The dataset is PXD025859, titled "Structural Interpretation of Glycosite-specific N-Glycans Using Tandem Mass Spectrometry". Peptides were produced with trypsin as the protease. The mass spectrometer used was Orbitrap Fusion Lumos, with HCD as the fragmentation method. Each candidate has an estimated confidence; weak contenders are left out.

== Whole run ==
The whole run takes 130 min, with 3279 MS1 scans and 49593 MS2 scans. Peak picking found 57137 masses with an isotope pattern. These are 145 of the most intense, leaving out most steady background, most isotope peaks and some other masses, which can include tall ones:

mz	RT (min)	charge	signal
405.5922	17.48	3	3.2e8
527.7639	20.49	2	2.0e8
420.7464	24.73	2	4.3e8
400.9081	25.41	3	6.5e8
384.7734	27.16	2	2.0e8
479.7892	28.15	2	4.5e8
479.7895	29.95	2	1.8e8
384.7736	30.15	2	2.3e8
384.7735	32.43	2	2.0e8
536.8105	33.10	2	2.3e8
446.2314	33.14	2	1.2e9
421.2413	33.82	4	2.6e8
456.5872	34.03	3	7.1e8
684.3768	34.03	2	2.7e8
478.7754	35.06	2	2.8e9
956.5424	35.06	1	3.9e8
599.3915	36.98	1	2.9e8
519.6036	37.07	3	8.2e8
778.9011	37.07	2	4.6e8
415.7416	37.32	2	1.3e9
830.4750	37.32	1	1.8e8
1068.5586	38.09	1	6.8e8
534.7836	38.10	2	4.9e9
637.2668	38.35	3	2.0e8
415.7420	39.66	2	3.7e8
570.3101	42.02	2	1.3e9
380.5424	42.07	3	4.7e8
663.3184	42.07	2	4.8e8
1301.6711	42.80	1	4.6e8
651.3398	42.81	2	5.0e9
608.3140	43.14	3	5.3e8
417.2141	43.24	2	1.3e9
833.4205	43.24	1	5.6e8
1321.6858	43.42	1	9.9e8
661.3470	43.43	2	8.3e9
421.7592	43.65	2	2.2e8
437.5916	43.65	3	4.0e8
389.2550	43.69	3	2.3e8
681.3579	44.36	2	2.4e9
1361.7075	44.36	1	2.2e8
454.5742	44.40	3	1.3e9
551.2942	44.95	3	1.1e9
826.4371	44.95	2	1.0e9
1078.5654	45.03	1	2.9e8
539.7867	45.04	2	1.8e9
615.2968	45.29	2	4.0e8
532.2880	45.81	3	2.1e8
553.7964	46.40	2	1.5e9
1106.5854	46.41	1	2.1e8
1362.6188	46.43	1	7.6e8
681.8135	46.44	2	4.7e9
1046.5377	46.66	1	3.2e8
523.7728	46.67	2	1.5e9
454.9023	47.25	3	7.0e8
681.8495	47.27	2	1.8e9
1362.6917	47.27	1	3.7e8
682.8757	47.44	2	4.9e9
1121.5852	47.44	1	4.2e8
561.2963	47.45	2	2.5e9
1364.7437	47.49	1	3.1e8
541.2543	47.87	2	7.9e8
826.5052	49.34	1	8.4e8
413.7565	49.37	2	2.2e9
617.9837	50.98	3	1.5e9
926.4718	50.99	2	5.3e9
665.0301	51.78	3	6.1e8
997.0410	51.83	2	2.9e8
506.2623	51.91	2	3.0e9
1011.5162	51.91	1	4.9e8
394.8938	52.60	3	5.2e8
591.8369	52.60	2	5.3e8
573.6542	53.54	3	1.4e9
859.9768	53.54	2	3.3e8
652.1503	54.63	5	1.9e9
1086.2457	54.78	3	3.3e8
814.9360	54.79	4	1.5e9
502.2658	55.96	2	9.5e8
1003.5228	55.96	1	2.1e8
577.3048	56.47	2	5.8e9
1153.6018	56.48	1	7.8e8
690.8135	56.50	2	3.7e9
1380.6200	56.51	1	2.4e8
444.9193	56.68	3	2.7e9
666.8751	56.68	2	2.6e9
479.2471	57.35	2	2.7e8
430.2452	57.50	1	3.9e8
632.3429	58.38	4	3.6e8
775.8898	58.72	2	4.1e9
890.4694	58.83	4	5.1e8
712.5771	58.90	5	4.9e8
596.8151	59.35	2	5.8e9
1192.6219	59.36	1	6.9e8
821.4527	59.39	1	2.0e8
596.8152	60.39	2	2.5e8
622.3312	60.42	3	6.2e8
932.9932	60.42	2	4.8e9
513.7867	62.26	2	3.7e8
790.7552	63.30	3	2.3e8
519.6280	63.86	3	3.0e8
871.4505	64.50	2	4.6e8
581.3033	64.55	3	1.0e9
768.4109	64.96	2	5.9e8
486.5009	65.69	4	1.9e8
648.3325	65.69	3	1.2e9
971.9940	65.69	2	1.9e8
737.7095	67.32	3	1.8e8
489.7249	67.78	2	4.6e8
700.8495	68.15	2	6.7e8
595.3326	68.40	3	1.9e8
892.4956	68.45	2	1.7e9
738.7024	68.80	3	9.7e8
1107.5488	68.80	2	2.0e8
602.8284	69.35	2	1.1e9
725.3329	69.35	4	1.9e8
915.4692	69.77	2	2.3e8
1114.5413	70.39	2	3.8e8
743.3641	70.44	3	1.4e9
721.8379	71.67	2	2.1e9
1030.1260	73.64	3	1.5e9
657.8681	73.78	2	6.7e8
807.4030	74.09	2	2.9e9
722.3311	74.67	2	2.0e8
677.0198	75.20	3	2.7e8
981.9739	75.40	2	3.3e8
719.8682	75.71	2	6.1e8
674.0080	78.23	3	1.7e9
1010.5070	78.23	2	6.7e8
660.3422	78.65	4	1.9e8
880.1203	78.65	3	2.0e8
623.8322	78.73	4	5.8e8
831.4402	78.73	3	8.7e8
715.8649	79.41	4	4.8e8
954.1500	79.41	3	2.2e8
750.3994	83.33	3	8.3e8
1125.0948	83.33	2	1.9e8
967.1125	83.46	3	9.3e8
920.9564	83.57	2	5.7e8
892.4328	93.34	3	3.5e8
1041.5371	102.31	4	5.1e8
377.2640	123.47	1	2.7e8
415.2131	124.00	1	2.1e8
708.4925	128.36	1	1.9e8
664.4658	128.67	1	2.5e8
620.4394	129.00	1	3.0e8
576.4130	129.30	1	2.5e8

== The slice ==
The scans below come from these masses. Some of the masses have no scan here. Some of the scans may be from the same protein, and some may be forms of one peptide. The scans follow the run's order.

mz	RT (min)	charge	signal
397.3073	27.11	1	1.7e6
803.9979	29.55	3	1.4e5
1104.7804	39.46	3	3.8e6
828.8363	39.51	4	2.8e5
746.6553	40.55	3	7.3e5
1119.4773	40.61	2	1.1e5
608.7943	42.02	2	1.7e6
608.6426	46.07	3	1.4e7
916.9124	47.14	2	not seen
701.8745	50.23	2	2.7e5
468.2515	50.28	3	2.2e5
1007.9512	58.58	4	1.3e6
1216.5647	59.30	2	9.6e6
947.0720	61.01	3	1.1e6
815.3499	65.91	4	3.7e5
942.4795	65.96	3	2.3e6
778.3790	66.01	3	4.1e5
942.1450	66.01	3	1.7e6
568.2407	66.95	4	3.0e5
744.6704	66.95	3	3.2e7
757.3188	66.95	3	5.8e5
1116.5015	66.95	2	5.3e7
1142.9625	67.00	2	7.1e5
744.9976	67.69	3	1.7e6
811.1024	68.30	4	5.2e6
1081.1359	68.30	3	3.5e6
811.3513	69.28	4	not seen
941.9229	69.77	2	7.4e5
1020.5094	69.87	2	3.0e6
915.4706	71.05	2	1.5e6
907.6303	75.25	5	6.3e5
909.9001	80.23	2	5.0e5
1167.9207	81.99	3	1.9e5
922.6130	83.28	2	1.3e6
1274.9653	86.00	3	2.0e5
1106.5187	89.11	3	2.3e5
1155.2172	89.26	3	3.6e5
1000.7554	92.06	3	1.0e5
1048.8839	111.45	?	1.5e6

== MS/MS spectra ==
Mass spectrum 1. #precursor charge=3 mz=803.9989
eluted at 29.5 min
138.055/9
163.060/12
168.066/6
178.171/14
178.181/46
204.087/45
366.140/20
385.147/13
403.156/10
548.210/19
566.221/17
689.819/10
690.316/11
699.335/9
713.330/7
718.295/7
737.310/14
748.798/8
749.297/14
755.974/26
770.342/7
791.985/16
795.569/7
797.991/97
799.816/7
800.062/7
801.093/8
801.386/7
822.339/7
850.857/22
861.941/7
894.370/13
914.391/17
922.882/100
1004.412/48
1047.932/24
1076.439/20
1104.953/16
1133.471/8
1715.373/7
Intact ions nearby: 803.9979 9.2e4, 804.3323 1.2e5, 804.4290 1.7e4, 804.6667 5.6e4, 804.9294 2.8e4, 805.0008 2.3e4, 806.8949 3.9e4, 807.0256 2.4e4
Shortlist: {"GSGGGSYGSGGGGGGHGSYGSGSSSGGYR": 0.90}
Labelled peaks: [(385.15, "b6-H2O"), (403.16, "b6"), (548.21, "b7-H2O"), (566.22, "b7"), (713.33, "y7"), (748.80, "b19++"), (749.30, "b10-H2O"), (755.97, "y27+++"), (770.34, "y8"), (797.99, "precursor-H2O+++"), (822.34, "y19++"), (850.86, "y20++"), (894.37, "y21++"), (914.39, "y10"), (922.88, "y22++"), (1004.41, "y23++"), (1047.93, "y24++"), (1076.44, "y25++"), (1104.95, "y26++"), (1133.47, "y27++")]

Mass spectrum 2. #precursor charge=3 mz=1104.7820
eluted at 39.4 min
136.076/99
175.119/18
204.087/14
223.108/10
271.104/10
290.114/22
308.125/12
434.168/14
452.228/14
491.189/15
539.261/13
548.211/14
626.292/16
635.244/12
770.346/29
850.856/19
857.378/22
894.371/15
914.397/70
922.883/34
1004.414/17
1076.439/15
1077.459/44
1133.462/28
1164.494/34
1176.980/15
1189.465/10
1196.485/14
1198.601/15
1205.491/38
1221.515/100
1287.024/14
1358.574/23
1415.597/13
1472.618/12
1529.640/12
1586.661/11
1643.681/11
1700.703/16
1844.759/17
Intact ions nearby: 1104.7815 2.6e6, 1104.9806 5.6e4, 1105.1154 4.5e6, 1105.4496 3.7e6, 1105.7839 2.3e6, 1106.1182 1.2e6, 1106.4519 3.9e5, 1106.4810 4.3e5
Compared with scan 1, this peptide measures about 902.35 Da heavier. The peaks in common include scan 1's y8, y10, y20++, y21++, y22++, y23++, y25++ and y27++.
Shortlist: {"GSYGSGGSSYGSGGGSYGSGGGGGGHGSYGSGSSSGGYR": 0.99}
Labelled peaks: [(136.08, "imm(Y)"), (175.12, "y1"), (290.11, "b3-H2O"), (308.13, "b3"), (434.17, "b5-H2O"), (452.23, "y4"), (491.19, "b6-H2O"), (539.26, "y5"), (548.21, "b7-H2O"), (626.29, "y6"), (635.24, "b8-H2O"), (770.35, "y8"), (850.86, "y20++"), (857.38, "y9"), (894.37, "y21++"), (914.40, "y10"), (922.88, "y22++"), (1004.41, "y23++"), (1076.44, "y25++"), (1077.46, "y11"), (1133.46, "y27++"), (1164.49, "y12"), (1176.98, "y28++"), (1196.49, "y29-H2O++"), (1205.49, "y29++"), (1221.52, "y13"), (1287.02, "y30++"), (1358.57, "y14"), (1415.60, "y15"), (1472.62, "y16"), (1529.64, "y17"), (1586.66, "y18"), (1643.68, "y19"), (1700.70, "y20"), (1844.76, "y22")]

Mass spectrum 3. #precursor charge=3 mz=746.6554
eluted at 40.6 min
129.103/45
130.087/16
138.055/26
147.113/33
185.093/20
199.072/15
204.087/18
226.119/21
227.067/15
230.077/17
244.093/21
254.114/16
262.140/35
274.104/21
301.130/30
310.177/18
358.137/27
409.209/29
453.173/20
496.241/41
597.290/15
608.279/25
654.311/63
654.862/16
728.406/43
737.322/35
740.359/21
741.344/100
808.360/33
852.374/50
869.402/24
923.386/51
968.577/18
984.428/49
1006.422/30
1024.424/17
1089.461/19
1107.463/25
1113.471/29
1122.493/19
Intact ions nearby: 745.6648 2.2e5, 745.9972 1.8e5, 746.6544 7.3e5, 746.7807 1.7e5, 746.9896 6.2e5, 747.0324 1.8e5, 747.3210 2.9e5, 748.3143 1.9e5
Shortlist: {"DNQIHEADTTEDQSGTSFDK": 0.99}
Labelled peaks: [(129.10, "y1-H2O"), (130.09, "y1-NH3"), (147.11, "y1"), (230.08, "b2"), (244.09, "int. DQ"), (262.14, "y2"), (358.14, "b3"), (409.21, "y3"), (453.17, "int. HEAD"), (496.24, "y4"), (597.29, "y5"), (608.28, "b5"), (654.31, "y6"), (737.32, "b6"), (741.34, "y7"), (808.36, "b7"), (852.37, "y8-NH3"), (869.40, "y8"), (923.39, "b8"), (984.43, "y9"), (1006.42, "b9-H2O"), (1107.46, "b10-H2O"), (1113.47, "y10")]

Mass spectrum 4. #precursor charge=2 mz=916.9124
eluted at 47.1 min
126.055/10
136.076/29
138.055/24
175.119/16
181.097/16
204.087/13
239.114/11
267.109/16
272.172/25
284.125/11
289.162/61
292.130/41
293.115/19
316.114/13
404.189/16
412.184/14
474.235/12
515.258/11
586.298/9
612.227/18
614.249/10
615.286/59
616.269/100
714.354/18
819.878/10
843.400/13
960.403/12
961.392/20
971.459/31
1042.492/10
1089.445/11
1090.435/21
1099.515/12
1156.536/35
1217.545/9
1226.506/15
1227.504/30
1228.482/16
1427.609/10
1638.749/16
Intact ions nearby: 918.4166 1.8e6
Shortlist: {"YQLSIHETEDPN[Deamidated]DNR at M+1": 0.90}
Labelled peaks: [(136.08, "imm(Y)"), (175.12, "y1"), (239.11, "int. HE-CO"), (267.11, "int. HE"), (289.16, "y2"), (292.13, "b2"), (404.19, "y3"), (474.24, "b4-H2O"), (614.25, "y10++"), (616.27, "y5"), (961.39, "y8"), (1090.44, "y9"), (1427.61, "y12")]

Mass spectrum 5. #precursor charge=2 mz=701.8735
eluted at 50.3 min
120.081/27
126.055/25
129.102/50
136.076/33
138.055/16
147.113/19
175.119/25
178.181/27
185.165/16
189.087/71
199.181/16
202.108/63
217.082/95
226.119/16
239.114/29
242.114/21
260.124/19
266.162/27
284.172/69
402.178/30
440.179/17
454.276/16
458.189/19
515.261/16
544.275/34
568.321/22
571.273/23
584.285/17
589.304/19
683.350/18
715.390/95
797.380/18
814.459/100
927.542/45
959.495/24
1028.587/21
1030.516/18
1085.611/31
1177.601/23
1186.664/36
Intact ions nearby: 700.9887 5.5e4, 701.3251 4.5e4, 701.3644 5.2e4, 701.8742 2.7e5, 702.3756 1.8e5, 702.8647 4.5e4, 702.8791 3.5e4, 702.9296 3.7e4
Shortlist: {"SETGTLVFNAVHK": 0.99}
Labelled peaks: [(120.08, "imm(F)"), (129.10, "y1-H2O"), (147.11, "y1"), (189.09, "a2"), (217.08, "b2"), (242.11, "int. TGT-H2O"), (260.12, "int. TGT"), (266.16, "y2-H2O"), (284.17, "y2"), (454.28, "y4"), (458.19, "b5-H2O"), (568.32, "y5"), (571.27, "b6-H2O"), (715.39, "y6"), (814.46, "y7"), (927.54, "y8"), (1028.59, "y9"), (1085.61, "y10"), (1186.66, "y11")]

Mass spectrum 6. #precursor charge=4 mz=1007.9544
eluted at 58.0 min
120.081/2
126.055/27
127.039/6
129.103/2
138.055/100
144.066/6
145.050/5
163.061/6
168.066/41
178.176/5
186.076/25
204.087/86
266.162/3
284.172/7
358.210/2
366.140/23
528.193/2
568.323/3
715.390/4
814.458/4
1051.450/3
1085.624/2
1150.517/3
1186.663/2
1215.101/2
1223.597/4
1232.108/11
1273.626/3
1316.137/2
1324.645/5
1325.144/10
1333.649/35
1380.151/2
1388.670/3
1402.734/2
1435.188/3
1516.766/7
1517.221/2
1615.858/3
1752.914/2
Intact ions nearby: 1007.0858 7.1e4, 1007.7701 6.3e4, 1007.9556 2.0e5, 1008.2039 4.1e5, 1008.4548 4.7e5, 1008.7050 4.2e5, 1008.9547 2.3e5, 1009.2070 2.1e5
Shortlist: {"FQNSSFHVNSETGTLVFNAVHK plus an N-glycan near 1566 Da; its composition is open": 0.90}
Labelled peaks: [(120.08, "imm(F)"), (129.10, "y1-H2O"), (138.06, "HexNAc fragment oxonium"), (144.07, "HexNAc fragment oxonium"), (168.07, "HexNAc-2H2O oxonium"), (186.08, "HexNAc-H2O oxonium"), (204.09, "HexNAc oxonium"), (266.16, "y2-H2O"), (284.17, "y2"), (366.14, "HexHexNAc oxonium"), (528.19, "Hex2HexNAc oxonium"), (568.32, "y5"), (715.39, "y6"), (814.46, "y7"), (1085.62, "y10"), (1186.66, "y11"), (1232.11, "Y0++"), (1333.65, "Y1++"), (1402.73, "y13"), (1435.19, "Y2++"), (1516.77, "y14"), (1615.86, "y15"), (1752.91, "y16")]

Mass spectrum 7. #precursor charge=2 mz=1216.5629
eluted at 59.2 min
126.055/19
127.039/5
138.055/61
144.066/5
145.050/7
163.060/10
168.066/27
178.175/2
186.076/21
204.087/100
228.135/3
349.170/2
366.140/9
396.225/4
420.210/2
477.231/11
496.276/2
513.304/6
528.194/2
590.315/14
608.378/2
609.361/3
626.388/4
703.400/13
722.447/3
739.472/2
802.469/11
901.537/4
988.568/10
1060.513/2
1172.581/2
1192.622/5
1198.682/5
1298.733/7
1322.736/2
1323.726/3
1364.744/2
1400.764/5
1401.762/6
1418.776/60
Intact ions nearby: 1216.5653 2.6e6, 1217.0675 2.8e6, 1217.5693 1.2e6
Shortlist: no confident match

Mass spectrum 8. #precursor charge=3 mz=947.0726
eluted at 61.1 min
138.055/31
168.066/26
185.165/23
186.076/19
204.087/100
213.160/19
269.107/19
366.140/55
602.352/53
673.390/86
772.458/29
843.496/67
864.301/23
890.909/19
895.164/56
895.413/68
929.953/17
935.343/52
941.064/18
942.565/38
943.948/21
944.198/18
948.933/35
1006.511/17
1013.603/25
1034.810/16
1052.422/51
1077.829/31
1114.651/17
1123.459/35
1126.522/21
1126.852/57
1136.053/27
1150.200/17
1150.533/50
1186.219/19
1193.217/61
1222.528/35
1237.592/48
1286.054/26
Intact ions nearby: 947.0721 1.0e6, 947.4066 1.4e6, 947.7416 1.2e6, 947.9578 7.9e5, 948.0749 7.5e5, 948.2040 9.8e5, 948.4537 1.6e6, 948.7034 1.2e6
Shortlist: unidentified

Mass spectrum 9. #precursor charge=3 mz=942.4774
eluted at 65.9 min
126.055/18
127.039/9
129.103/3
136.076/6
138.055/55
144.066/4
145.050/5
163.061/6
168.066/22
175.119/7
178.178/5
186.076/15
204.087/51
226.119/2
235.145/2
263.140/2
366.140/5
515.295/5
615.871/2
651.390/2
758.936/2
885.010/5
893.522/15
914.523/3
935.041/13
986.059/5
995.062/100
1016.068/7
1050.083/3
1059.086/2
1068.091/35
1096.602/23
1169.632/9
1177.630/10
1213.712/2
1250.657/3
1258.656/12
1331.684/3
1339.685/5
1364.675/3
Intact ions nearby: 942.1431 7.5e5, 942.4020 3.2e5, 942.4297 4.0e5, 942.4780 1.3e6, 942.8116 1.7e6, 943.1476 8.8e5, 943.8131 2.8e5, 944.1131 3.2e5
Shortlist: {"LGVTN[Glycan:HexNAc2Hex3Fuc1]ASLVLFRPGSVR at M+1": 0.90}
Labelled peaks: [(138.06, "HexNAc fragment oxonium"), (144.07, "HexNAc fragment oxonium"), (168.07, "HexNAc-2H2O oxonium"), (175.12, "y1"), (186.08, "HexNAc-H2O oxonium"), (204.09, "HexNAc oxonium"), (366.14, "HexHexNAc oxonium"), (515.30, "y5"), (615.87, "y11++"), (651.39, "y12++"), (758.94, "y14++"), (893.52, "Y0++"), (914.52, "y8-NH3"), (995.06, "Y1++"), (1068.09, "Y1+Fuc++"), (1096.60, "Y2++"), (1169.63, "Y2+Fuc++"), (1177.63, "Y3++"), (1213.71, "y11-NH3"), (1258.66, "Y4++"), (1339.69, "Y5++")]

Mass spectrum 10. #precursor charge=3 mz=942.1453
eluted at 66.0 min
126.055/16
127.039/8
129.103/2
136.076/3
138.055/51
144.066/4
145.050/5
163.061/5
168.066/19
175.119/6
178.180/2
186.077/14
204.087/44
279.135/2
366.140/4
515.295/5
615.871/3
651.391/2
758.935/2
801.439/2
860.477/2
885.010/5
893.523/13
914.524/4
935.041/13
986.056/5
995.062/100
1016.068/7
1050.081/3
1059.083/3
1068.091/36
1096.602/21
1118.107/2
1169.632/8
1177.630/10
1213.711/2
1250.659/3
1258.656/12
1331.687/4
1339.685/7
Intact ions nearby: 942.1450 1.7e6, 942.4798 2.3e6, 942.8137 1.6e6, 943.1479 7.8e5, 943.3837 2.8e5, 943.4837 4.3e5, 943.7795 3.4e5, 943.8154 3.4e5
Shortlist: {"LGVTN[Glycan:HexNAc2Hex3Fuc1]ASLVLFRPGSVR": 0.90}
Labelled peaks: [(138.06, "HexNAc fragment oxonium"), (144.07, "HexNAc fragment oxonium"), (168.07, "HexNAc-2H2O oxonium"), (175.12, "y1"), (186.08, "HexNAc-H2O oxonium"), (204.09, "HexNAc oxonium"), (366.14, "HexHexNAc oxonium"), (515.30, "y5"), (615.87, "y11++"), (651.39, "y12++"), (758.94, "y14++"), (801.44, "y7-NH3"), (893.52, "Y0++"), (914.52, "y8-NH3"), (995.06, "Y1++"), (1068.09, "Y1+Fuc++"), (1096.60, "Y2++"), (1169.63, "Y2+Fuc++"), (1177.63, "Y3++"), (1213.71, "y11-NH3"), (1258.66, "Y4++"), (1339.69, "Y5++")]

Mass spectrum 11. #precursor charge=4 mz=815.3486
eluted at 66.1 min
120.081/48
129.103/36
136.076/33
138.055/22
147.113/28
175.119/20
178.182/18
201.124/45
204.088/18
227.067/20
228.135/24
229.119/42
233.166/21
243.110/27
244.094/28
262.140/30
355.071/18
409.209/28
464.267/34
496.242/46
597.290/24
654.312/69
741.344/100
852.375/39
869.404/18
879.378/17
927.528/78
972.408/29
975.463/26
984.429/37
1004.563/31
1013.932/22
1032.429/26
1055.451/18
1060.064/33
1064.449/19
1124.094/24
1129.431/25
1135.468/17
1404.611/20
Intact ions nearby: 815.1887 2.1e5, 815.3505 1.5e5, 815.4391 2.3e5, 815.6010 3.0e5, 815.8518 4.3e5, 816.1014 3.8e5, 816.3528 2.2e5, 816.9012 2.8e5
Shortlist: {"MTVAHM[Oxidation]WFDN[Deamidated]QIHEADTTEDQSGTSFDK": 0.40, "M[Oxidation]TVAHMWFDN[Deamidated]QIHEADTTEDQSGTSFDK": 0.20, "M[Oxidation]TVAHMWFDNQ[Deamidated]IHEADTTEDQSGTSFDK": 0.15, "MTVAHMW[Oxidation]FDN[Deamidated]QIHEADTTEDQSGTSFDK": 0.10}
Same sequence; the site is what is uncertain.
Labelled peaks for the leading candidate: [(120.08, "imm(F)"), (129.10, "y1-H2O"), (147.11, "y1"), (201.12, "int. TV"), (244.09, "int. N[Deamidated]Q"), (262.14, "y2"), (409.21, "y3"), (496.24, "y4"), (597.29, "y5"), (654.31, "y6"), (741.34, "y7"), (852.38, "y8-NH3"), (869.40, "y8"), (879.38, "b14++"), (972.41, "b16++"), (984.43, "y9"), (1013.93, "b17-H2O++"), (1064.45, "b18-H2O++"), (1135.47, "b9")]

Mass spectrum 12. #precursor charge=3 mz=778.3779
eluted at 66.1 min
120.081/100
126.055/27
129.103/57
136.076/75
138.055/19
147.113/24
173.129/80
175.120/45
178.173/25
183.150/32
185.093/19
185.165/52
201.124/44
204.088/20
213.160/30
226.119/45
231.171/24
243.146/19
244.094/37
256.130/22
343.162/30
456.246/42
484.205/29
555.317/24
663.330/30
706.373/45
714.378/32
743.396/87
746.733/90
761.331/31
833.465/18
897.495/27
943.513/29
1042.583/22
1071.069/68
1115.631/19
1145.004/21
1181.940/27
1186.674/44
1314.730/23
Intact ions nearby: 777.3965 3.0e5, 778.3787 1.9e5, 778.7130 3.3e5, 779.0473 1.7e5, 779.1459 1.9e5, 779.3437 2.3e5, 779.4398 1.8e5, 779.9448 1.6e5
Shortlist: {"LVQDVANNTNEEAGDGTTTATVL": 0.60}
Labelled peaks: [(185.17, "a2"), (213.16, "b2"), (231.17, "y2"), (456.25, "b4"), (555.32, "b5")]

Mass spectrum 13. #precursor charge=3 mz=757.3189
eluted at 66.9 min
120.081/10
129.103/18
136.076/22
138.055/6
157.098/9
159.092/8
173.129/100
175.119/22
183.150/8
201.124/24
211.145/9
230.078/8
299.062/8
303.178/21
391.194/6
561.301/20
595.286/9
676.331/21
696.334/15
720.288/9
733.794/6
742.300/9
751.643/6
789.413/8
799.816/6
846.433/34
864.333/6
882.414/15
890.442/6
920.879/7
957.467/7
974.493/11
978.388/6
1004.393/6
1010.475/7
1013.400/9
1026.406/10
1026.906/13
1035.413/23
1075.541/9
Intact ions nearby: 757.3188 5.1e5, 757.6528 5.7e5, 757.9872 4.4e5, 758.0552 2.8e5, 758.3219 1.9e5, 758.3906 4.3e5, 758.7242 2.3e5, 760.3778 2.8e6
Shortlist: {"TVNDLEDSYGQQWTYEQR with a calcium ion in place of two protons (+37.947 Da) (unlocalised)": 0.90}
Labelled peaks: [(136.08, "imm(Y)"), (159.09, "imm(W)"), (173.13, "a2"), (175.12, "y1"), (201.12, "b2"), (230.08, "int. ND"), (303.18, "y2"), (595.29, "y4"), (696.33, "y5"), (751.64, "precursor-NH3+++"), (799.82, "y12++"), (864.33, "y13++"), (882.41, "y6"), (920.88, "y14++"), (978.39, "y15++"), (1010.48, "y7"), (1026.41, "y16-H2O++"), (1026.91, "y16-NH3++"), (1035.41, "y16++")]

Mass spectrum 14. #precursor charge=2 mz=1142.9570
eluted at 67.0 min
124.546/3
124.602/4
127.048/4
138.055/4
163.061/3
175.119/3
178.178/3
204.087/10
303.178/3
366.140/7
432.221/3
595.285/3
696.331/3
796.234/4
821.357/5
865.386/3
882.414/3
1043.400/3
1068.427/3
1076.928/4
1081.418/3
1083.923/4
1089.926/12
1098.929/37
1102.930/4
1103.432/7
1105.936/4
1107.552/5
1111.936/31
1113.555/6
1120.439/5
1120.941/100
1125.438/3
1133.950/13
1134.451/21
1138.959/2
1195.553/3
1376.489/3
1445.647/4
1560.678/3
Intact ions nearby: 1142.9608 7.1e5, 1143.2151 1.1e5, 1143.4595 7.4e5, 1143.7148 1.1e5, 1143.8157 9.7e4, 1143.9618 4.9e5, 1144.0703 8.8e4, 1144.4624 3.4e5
Compared with scan 13, this peptide measures about 14.96 Da heavier. Shared peaks include that scan's y1, y2, y4, y5 and y6.
Shortlist: {"TVNDLEDSYGQQWTYEQR + an iron(III) ion in place of three protons (+52.911 Da) (site open)": 0.75}
Labelled peaks: [(175.12, "y1"), (303.18, "y2"), (432.22, "y3"), (595.29, "y4"), (696.33, "y5"), (865.39, "y6-NH3"), (882.41, "y6"), (1083.92, "y17-NH3++"), (1133.95, "precursor-H2O++"), (1134.45, "precursor-NH3++"), (1195.55, "y9"), (1445.65, "y11"), (1560.68, "y12")]

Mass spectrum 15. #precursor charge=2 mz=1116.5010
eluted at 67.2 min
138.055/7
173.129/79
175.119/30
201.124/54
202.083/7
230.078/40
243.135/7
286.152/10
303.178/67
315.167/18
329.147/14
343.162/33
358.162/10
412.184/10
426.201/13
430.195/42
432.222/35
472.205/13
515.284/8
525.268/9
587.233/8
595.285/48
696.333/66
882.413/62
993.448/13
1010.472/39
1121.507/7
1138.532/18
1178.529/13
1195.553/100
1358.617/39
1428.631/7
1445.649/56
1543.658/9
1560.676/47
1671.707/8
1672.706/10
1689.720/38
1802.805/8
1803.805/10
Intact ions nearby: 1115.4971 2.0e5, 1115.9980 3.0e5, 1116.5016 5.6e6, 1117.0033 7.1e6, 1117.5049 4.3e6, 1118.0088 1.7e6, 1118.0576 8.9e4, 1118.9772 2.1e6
Relative to scan 13, this peptide measures about 37.95 Da lighter. Recurring here: scan 13's b2, y1, y2, y4, y5, y6 and y7.
Shortlist: {"TVNDLEDSYGQQWTYEQR": 0.99}
Labelled peaks: [(173.13, "a2"), (175.12, "y1"), (201.12, "b2"), (202.08, "int. ND-CO"), (230.08, "int. ND"), (243.14, "int. LE"), (286.15, "y2-NH3"), (303.18, "y2"), (315.17, "b3"), (329.15, "int. VND"), (343.16, "int. NDL"), (358.16, "int. DLE"), (412.18, "b4-H2O"), (430.20, "b4"), (432.22, "y3"), (472.21, "int. NDLE"), (525.27, "b5-H2O"), (595.29, "y4"), (696.33, "y5"), (882.41, "y6"), (993.45, "y7-NH3"), (1010.47, "y7"), (1121.51, "y8-NH3"), (1138.53, "y8"), (1178.53, "y9-NH3"), (1195.55, "y9"), (1358.62, "y10"), (1428.63, "y11-NH3"), (1445.65, "y11"), (1543.66, "y12-NH3"), (1560.68, "y12"), (1671.71, "y13-H2O"), (1672.71, "y13-NH3"), (1689.72, "y13"), (1802.81, "y14"), (1803.81, "y14 M+1")]

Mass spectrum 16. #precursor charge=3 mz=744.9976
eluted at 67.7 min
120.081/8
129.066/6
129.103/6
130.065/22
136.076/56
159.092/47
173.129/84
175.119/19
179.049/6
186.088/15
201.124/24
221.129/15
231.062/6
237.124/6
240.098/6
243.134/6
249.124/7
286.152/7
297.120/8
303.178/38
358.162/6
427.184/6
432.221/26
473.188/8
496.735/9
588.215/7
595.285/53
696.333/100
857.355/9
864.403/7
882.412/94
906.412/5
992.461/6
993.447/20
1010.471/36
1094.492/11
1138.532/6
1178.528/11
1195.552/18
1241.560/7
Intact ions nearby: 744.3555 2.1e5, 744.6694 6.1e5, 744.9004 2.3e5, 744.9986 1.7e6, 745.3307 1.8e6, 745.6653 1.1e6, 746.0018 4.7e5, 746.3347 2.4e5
Compared with scan 15, this peptide measures about 0.98 Da heavier. Recurring here: that scan's y2, y3, y4, y5, y6, y7, y8 and y9.
Shortlist: {"TVN[Deamidated]DLEDSYGQQWTYEQR": 0.85}
Labelled peaks: [(136.08, "imm(Y)"), (159.09, "imm(W)"), (173.13, "a2"), (175.12, "y1"), (186.09, "int. GQ"), (201.12, "b2"), (231.06, "int. N[Deamidated]D"), (243.13, "int. LE"), (286.15, "y2-NH3"), (303.18, "y2"), (358.16, "int. DLE"), (432.22, "y3"), (473.19, "int. N[Deamidated]DLE"), (496.74, "y7-H2O++"), (595.29, "y4"), (696.33, "y5"), (857.36, "b8-H2O"), (864.40, "y6-H2O"), (882.41, "y6"), (992.46, "y7-H2O"), (993.45, "y7-NH3"), (1010.47, "y7"), (1138.53, "y8"), (1178.53, "y9-NH3"), (1195.55, "y9")]

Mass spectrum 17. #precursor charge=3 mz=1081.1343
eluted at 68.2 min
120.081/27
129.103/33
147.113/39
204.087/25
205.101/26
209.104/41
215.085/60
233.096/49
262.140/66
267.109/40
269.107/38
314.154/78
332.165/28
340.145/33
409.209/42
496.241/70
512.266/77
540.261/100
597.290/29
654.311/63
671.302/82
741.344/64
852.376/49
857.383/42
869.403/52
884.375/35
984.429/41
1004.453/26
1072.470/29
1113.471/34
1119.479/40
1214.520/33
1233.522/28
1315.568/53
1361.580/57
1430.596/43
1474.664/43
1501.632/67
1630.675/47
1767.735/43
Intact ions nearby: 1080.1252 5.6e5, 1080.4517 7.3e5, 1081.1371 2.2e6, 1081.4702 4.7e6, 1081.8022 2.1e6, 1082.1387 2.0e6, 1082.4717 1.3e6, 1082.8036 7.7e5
Against scan 3, this peptide measures about 1003.44 Da heavier. The peaks in common include scan 3's y3, y4, y5, y6, y7, y8, y9 and y10. Shifted by that mass: scan 3's b2 to 1233.52 (b10 here), b3 to 1361.58 (b11 here).
Shortlist: {"MTVAHMWFDNQIHEADTTEDQSGTSFDK": 0.99}
Labelled peaks: [(120.08, "imm(F)"), (129.10, "y1-H2O"), (147.11, "y1"), (205.10, "a2"), (209.10, "int. AH"), (215.09, "b2-H2O"), (233.10, "b2"), (262.14, "y2"), (267.11, "int. HE"), (269.11, "int. HM"), (314.15, "b3-H2O"), (332.17, "b3"), (340.15, "int. AHM"), (409.21, "y3"), (496.24, "y4"), (512.27, "a5"), (540.26, "b5"), (597.29, "y5"), (654.31, "y6"), (671.30, "b6"), (741.34, "y7"), (852.38, "y8-NH3"), (857.38, "b7"), (869.40, "y8"), (884.38, "y16++"), (984.43, "y9"), (1004.45, "b8"), (1113.47, "y10"), (1119.48, "b9"), (1214.52, "y11"), (1233.52, "b10"), (1315.57, "y12"), (1361.58, "b11"), (1430.60, "y13"), (1474.66, "b12"), (1501.63, "y14"), (1630.68, "y15"), (1767.74, "y16")]

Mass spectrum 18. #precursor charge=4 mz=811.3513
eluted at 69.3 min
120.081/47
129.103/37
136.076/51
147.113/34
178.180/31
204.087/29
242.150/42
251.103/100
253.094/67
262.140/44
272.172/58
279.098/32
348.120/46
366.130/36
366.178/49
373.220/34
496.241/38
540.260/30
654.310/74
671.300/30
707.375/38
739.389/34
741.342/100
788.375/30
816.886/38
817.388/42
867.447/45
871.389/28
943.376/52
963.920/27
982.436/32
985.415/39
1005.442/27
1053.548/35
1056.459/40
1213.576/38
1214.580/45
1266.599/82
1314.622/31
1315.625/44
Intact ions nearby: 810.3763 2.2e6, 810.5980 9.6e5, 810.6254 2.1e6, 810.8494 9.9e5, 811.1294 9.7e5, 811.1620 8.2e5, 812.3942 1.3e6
Against scan 17, this peptide measures about 1.00 Da heavier. Recurring here: that scan's b5, b6, y1, y2, y4, y6 and y7. Moved by the same mass: that scan's y9 to 985.42.
Shortlist: {"MTVAHMWFDNQIHEADTTEDQ[Deamidated]SGTSFDK": 0.80}
Labelled peaks: [(120.08, "imm(F)"), (129.10, "y1-H2O"), (147.11, "y1"), (262.14, "y2"), (496.24, "y4"), (540.26, "b5"), (654.31, "y6"), (671.30, "b6"), (741.34, "y7"), (963.92, "b16++"), (985.42, "y9"), (1005.44, "y18++"), (1056.46, "b18-NH3++")]

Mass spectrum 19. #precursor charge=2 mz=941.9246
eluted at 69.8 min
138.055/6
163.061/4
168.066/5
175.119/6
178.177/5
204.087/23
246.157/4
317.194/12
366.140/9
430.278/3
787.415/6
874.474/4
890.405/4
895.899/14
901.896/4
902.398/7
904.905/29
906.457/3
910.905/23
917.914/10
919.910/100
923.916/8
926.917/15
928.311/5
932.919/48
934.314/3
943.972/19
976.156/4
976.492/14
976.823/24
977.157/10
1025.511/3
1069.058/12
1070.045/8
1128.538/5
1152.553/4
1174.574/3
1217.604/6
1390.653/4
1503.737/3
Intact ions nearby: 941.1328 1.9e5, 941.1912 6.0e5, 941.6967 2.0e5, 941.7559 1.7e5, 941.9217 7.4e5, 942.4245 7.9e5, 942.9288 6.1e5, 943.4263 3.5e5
Shortlist: no confident match

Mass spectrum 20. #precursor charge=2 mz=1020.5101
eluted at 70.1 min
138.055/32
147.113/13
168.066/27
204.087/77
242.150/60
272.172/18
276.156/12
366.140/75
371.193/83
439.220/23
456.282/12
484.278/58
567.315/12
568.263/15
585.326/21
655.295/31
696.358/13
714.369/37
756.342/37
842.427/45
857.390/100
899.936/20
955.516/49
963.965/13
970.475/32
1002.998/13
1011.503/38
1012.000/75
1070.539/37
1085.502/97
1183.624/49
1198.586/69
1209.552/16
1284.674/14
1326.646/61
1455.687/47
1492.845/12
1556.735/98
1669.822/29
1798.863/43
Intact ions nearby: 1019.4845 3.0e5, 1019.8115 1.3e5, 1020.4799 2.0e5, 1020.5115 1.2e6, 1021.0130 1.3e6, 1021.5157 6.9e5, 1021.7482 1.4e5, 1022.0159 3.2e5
Shortlist: {"IQEITEQLDITTSEYEK": 0.99}
Labelled peaks: [(147.11, "y1"), (242.15, "b2"), (276.16, "y2"), (371.19, "b3"), (439.22, "y3"), (456.28, "a4"), (484.28, "b4"), (567.32, "b5-H2O"), (568.26, "y4"), (585.33, "b5"), (655.30, "y5"), (696.36, "b6-H2O"), (714.37, "b6"), (756.34, "y6"), (842.43, "b7"), (857.39, "y7"), (899.94, "y15++"), (955.52, "b8"), (963.97, "y16++"), (970.48, "y8"), (1011.50, "precursor-H2O++"), (1012.00, "precursor-NH3++"), (1070.54, "b9"), (1085.50, "y9"), (1183.62, "b10"), (1198.59, "y10"), (1284.67, "b11"), (1326.65, "y11"), (1455.69, "y12"), (1556.74, "y13"), (1669.82, "y14"), (1798.86, "y15")]

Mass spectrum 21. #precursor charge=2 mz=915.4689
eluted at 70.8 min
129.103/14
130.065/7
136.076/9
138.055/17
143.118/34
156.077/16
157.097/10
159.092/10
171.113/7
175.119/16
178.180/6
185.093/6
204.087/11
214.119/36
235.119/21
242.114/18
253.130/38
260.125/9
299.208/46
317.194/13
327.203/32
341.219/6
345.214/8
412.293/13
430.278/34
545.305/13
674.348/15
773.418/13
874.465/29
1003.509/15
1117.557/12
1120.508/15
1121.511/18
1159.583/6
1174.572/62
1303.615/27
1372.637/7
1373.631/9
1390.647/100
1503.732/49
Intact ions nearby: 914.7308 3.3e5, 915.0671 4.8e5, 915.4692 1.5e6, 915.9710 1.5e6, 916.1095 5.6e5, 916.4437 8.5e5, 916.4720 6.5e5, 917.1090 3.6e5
Shortlist: {"GVGIISEGNETVEDIAAR": 0.99}
Labelled peaks: [(129.10, "a2"), (143.12, "int. GI-CO"), (157.10, "b2"), (171.11, "int. GI"), (175.12, "y1"), (214.12, "b3"), (299.21, "a4"), (317.19, "y3"), (327.20, "b4"), (430.28, "y4"), (545.31, "y5"), (674.35, "y6"), (773.42, "y7"), (874.47, "y8"), (1003.51, "y9"), (1117.56, "y10"), (1174.57, "y11"), (1303.62, "y12"), (1372.64, "y13-H2O"), (1373.63, "y13-NH3"), (1390.65, "y13"), (1503.73, "y14")]

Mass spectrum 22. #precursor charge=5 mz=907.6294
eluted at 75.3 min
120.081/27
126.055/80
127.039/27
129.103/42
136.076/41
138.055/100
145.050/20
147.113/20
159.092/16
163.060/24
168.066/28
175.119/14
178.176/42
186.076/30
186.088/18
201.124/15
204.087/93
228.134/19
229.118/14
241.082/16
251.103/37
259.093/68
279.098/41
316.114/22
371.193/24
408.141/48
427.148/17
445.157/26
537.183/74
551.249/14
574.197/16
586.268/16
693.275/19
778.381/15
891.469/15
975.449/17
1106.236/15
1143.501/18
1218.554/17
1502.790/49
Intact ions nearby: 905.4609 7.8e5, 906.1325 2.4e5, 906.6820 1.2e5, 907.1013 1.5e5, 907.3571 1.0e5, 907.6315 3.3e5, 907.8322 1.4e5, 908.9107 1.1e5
Shortlist: no peptide assigned

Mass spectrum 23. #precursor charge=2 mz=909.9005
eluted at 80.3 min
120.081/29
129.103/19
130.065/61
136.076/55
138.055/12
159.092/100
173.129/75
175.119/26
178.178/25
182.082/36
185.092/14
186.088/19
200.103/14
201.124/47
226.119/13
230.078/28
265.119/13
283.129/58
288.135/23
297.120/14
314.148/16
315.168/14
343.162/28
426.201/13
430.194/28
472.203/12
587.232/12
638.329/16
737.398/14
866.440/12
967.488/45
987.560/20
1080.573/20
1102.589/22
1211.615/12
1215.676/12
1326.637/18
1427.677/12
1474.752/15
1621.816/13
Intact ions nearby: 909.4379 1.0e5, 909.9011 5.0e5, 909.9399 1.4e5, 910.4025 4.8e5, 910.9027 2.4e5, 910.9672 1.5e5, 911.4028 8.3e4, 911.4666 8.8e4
Against scan 15, the neutral mass is about 413.20 Da lighter. Shared peaks include scan 15's b2, b3 and b4. Shifted by that mass: scan 15's y4 to 182.08 (y1 here), y5 to 283.13 (y2 here).
Shortlist: {"TVNDLEDSYGQQWTY": 0.85}
Labelled peaks: [(136.08, "imm(Y)"), (159.09, "imm(W)"), (173.13, "a2"), (182.08, "y1"), (186.09, "int. GQ"), (201.12, "b2"), (230.08, "int. ND"), (265.12, "y2-H2O"), (283.13, "y2"), (288.14, "int. WT"), (314.15, "int. GQQ"), (315.17, "b3"), (343.16, "int. NDL"), (430.19, "b4"), (472.20, "int. NDLE")]

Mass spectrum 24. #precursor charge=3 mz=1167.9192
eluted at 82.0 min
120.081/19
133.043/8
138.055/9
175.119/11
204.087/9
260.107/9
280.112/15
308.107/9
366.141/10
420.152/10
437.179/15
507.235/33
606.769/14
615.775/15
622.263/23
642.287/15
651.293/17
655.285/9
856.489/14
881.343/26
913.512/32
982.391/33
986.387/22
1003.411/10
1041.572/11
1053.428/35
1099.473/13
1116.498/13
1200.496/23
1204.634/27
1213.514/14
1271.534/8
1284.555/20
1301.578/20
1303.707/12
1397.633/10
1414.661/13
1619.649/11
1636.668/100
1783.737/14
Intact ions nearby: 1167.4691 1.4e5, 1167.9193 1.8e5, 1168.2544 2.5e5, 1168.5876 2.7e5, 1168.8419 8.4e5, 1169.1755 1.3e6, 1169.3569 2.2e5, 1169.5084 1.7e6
Shortlist: {"SSLTQSNTSLGSDSTLSSTSGSLVYQGPGAELLTR": 0.60}
Labelled peaks: [(175.12, "y1"), (856.49, "y8"), (913.51, "y9"), (1041.57, "y10"), (1204.63, "y11"), (1303.71, "y12")]

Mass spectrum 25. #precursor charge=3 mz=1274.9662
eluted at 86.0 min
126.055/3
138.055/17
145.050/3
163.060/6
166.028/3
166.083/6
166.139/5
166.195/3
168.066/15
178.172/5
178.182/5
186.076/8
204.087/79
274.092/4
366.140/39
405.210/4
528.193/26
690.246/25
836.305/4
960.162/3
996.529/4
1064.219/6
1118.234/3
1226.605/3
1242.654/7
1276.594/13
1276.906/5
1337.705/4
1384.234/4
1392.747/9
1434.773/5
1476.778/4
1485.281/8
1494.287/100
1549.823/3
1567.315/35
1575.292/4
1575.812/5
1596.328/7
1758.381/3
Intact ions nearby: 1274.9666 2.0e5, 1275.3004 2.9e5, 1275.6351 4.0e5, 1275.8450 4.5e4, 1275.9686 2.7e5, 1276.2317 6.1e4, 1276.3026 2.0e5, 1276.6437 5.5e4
Shortlist: no reliable match

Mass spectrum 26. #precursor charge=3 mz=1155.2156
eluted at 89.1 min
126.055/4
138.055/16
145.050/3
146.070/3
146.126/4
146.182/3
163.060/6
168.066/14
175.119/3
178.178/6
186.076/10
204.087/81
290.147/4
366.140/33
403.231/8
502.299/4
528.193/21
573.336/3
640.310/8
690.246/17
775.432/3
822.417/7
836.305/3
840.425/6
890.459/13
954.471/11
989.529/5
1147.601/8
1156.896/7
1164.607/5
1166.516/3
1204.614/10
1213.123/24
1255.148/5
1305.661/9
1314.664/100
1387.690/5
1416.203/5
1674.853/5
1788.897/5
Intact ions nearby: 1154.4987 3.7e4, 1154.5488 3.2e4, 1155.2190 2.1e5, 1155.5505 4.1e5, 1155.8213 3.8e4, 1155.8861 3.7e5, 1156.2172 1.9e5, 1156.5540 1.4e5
Shortlist: {"DPAGWLSINPIN[Glycan:HexNAc2Hex3Fuc1]GTVDTTAVLDR": 0.90}
Labelled peaks: [(138.06, "HexNAc fragment oxonium"), (168.07, "HexNAc-2H2O oxonium"), (175.12, "y1"), (186.08, "HexNAc-H2O oxonium"), (204.09, "HexNAc oxonium"), (290.15, "y2"), (366.14, "HexHexNAc oxonium"), (403.23, "y3"), (502.30, "y4"), (528.19, "Hex2HexNAc oxonium"), (573.34, "y5"), (640.31, "b6"), (775.43, "y7"), (822.42, "b8-H2O"), (840.43, "b8"), (890.46, "y8"), (954.47, "b9"), (989.53, "y9"), (1147.60, "y11"), (1164.61, "b11"), (1213.12, "Y0++"), (1314.66, "Y1++"), (1387.69, "Y1+Fuc++"), (1416.20, "Y2++")]

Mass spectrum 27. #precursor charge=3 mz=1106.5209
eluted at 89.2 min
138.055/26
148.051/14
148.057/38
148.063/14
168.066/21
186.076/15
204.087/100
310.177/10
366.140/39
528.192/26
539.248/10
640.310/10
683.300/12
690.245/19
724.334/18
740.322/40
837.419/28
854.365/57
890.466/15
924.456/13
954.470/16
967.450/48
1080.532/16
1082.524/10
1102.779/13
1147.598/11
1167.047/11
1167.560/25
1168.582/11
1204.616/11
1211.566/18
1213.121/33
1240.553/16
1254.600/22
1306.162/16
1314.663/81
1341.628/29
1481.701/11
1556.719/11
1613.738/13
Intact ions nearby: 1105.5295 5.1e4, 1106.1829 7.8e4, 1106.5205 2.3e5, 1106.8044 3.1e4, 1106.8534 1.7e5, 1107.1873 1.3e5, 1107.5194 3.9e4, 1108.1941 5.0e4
Shortlist: unknown

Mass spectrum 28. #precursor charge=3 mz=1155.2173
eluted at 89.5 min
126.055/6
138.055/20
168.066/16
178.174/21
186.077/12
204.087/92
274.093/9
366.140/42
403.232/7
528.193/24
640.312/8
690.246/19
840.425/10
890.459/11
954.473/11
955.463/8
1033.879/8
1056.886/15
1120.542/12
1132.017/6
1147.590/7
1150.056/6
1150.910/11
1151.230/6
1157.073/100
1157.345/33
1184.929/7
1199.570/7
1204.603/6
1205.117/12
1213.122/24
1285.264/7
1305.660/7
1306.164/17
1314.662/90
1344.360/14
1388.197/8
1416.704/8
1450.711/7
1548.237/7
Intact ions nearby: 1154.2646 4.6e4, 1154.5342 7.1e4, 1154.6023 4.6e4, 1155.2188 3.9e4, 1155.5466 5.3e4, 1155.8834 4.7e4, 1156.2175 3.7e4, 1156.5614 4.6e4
Shortlist: {"DPAGWLSINPINGTVDTTAVLDR carrying about 1038 Da of N-glycan of unsettled composition": 0.90}
Labelled peaks: [(138.06, "HexNAc fragment oxonium"), (168.07, "HexNAc-2H2O oxonium"), (186.08, "HexNAc-H2O oxonium"), (204.09, "HexNAc oxonium"), (366.14, "HexHexNAc oxonium"), (403.23, "y3"), (528.19, "Hex2HexNAc oxonium"), (640.31, "b6"), (840.43, "b8"), (890.46, "y8"), (954.47, "b9"), (1147.59, "y11"), (1213.12, "Y0++"), (1314.66, "Y1++")]

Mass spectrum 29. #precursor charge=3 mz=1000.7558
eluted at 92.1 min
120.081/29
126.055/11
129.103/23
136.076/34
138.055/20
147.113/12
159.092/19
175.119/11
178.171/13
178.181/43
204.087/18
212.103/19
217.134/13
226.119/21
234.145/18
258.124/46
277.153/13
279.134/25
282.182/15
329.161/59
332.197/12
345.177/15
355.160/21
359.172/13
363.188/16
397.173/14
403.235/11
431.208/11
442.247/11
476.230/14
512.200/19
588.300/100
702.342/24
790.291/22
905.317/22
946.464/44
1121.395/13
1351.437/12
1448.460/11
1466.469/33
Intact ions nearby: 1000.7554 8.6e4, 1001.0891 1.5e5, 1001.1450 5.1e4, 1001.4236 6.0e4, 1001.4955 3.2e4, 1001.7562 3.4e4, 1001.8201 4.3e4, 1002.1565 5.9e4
Shortlist: {"AWALFPPSDDYDDTDDDDPFNPQESK": 0.90}
Labelled peaks: [(120.08, "imm(F)"), (129.10, "y1-H2O"), (136.08, "imm(Y)"), (147.11, "y1"), (159.09, "imm(W)"), (212.10, "int. NP"), (226.12, "int. PQ"), (234.15, "y2"), (258.12, "b2"), (329.16, "b3"), (332.20, "int. ALF"), (345.18, "y3-H2O"), (355.16, "int. PQE"), (359.17, "int. PFN"), (363.19, "y3"), (397.17, "int. PPSD"), (442.25, "b4"), (512.20, "int. PPSDD"), (588.30, "y5"), (702.34, "y6"), (946.46, "y8")]

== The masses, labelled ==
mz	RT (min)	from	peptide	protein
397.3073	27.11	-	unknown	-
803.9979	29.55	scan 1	GSGGGSYGSGGGGGGHGSYGSGSSSGGYR	KRT1 of Homo sapiens (or a close relative), a contaminant
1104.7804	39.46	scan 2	GSYGSGGSSYGSGGGSYGSGGGGGGHGSYGSGSSSGGYR	KRT1 of Homo sapiens (or a close relative), a contaminant
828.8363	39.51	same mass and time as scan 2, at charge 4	GSYGSGGSSYGSGGGSYGSGGGGGGHGSYGSGSSSGGYR	KRT1 of Homo sapiens (or a close relative), a contaminant
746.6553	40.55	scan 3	DNQIHEADTTEDQSGTSFDK	Atp1a3
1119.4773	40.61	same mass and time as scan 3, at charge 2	DNQIHEADTTEDQSGTSFDK	Atp1a3
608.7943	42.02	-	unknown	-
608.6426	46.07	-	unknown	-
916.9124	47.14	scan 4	YQLSIHETEDPN[Deamidated]DNR at M+1	Atp1a3
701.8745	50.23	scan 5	SETGTLVFNAVHK	Jam3
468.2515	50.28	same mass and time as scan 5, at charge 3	SETGTLVFNAVHK	Jam3
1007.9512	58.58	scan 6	FQNSSFHVNSETGTLVFNAVHK with an N-glycan of about 1566 Da, composition not settled	Jam3
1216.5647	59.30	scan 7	unknown	-
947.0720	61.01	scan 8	unknown	-
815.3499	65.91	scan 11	MTVAHM[Oxidation]WFDN[Deamidated]QIHEADTTEDQSGTSFDK (site uncertain)	Atp1a3
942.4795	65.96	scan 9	LGVTN[Glycan:HexNAc2Hex3Fuc1]ASLVLFRPGSVR at M+1	LSAMP
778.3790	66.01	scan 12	LVQDVANNTNEEAGDGTTTATVL (uncertain)	Hspd1, if the peptide is right
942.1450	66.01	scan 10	LGVTN[Glycan:HexNAc2Hex3Fuc1]ASLVLFRPGSVR	LSAMP
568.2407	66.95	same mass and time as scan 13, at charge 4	TVNDLEDSYGQQWTYEQR + a calcium ion in place of two protons (+37.947 Da) (site open)	Atp1a3
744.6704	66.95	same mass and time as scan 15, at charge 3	TVNDLEDSYGQQWTYEQR	Atp1a3
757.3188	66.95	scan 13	TVNDLEDSYGQQWTYEQR, carrying a calcium ion in place of two protons (+37.947 Da) at an undetermined site	Atp1a3
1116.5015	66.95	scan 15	TVNDLEDSYGQQWTYEQR	Atp1a3
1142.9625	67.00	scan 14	TVNDLEDSYGQQWTYEQR with an iron(III) ion in place of three protons (+52.911 Da) (unlocalised) (uncertain)	Atp1a3, if the peptide is right
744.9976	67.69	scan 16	TVN[Deamidated]DLEDSYGQQWTYEQR	Atp1a3
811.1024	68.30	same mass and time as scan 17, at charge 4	MTVAHMWFDNQIHEADTTEDQSGTSFDK	Atp1a3
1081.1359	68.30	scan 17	MTVAHMWFDNQIHEADTTEDQSGTSFDK	Atp1a3
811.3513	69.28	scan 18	MTVAHMWFDNQIHEADTTEDQ[Deamidated]SGTSFDK (uncertain)	Atp1a3, if the peptide is right
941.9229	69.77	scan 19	unknown	-
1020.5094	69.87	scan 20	IQEITEQLDITTSEYEK	Hspd1
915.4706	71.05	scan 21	GVGIISEGNETVEDIAAR	Atp1a3 (or a close relative)
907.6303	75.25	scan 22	unknown	-
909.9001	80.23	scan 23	TVNDLEDSYGQQWTY	Atp1a3
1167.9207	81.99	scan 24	SSLTQSNTSLGSDSTLSSTSGSLVYQGPGAELLTR (uncertain)	Rab11fip5, if the peptide is right
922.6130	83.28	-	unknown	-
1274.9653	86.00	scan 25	unknown	-
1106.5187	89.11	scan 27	unknown	-
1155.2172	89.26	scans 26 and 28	DPAGWLSINPIN[Glycan:HexNAc2Hex3Fuc1]GTVDTTAVLDR	Cdh13
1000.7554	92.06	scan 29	AWALFPPSDDYDDTDDDDPFNPQESK	Ttyh1
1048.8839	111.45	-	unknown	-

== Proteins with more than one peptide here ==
- Scans 1 and 2: 2 peptides of Keratin, type II cytoskeletal 1 (KRT1, P04264, Homo sapiens), a common contaminant. These scans cover residues 550-588 of its 644 residues.
- Scans 3, 4, 11, 13, 15, 16, 17, 21 and 23: 6 peptides of Sodium/potassium-transporting ATPase subunit alpha-3 (Atp1a3, Q6PIC6). These scans cover residues 376-403, 478-492, 620-637 and 884-901 of its 1013 residues. 1 of the peptides could also come from a close relative. Scans 14 and 18 may belong here too.
- Scans 5 and 6: 2 peptides of Junctional adhesion molecule C (Jam3, Q9D8B7). These scans cover residues 190-211 of its 310 residues.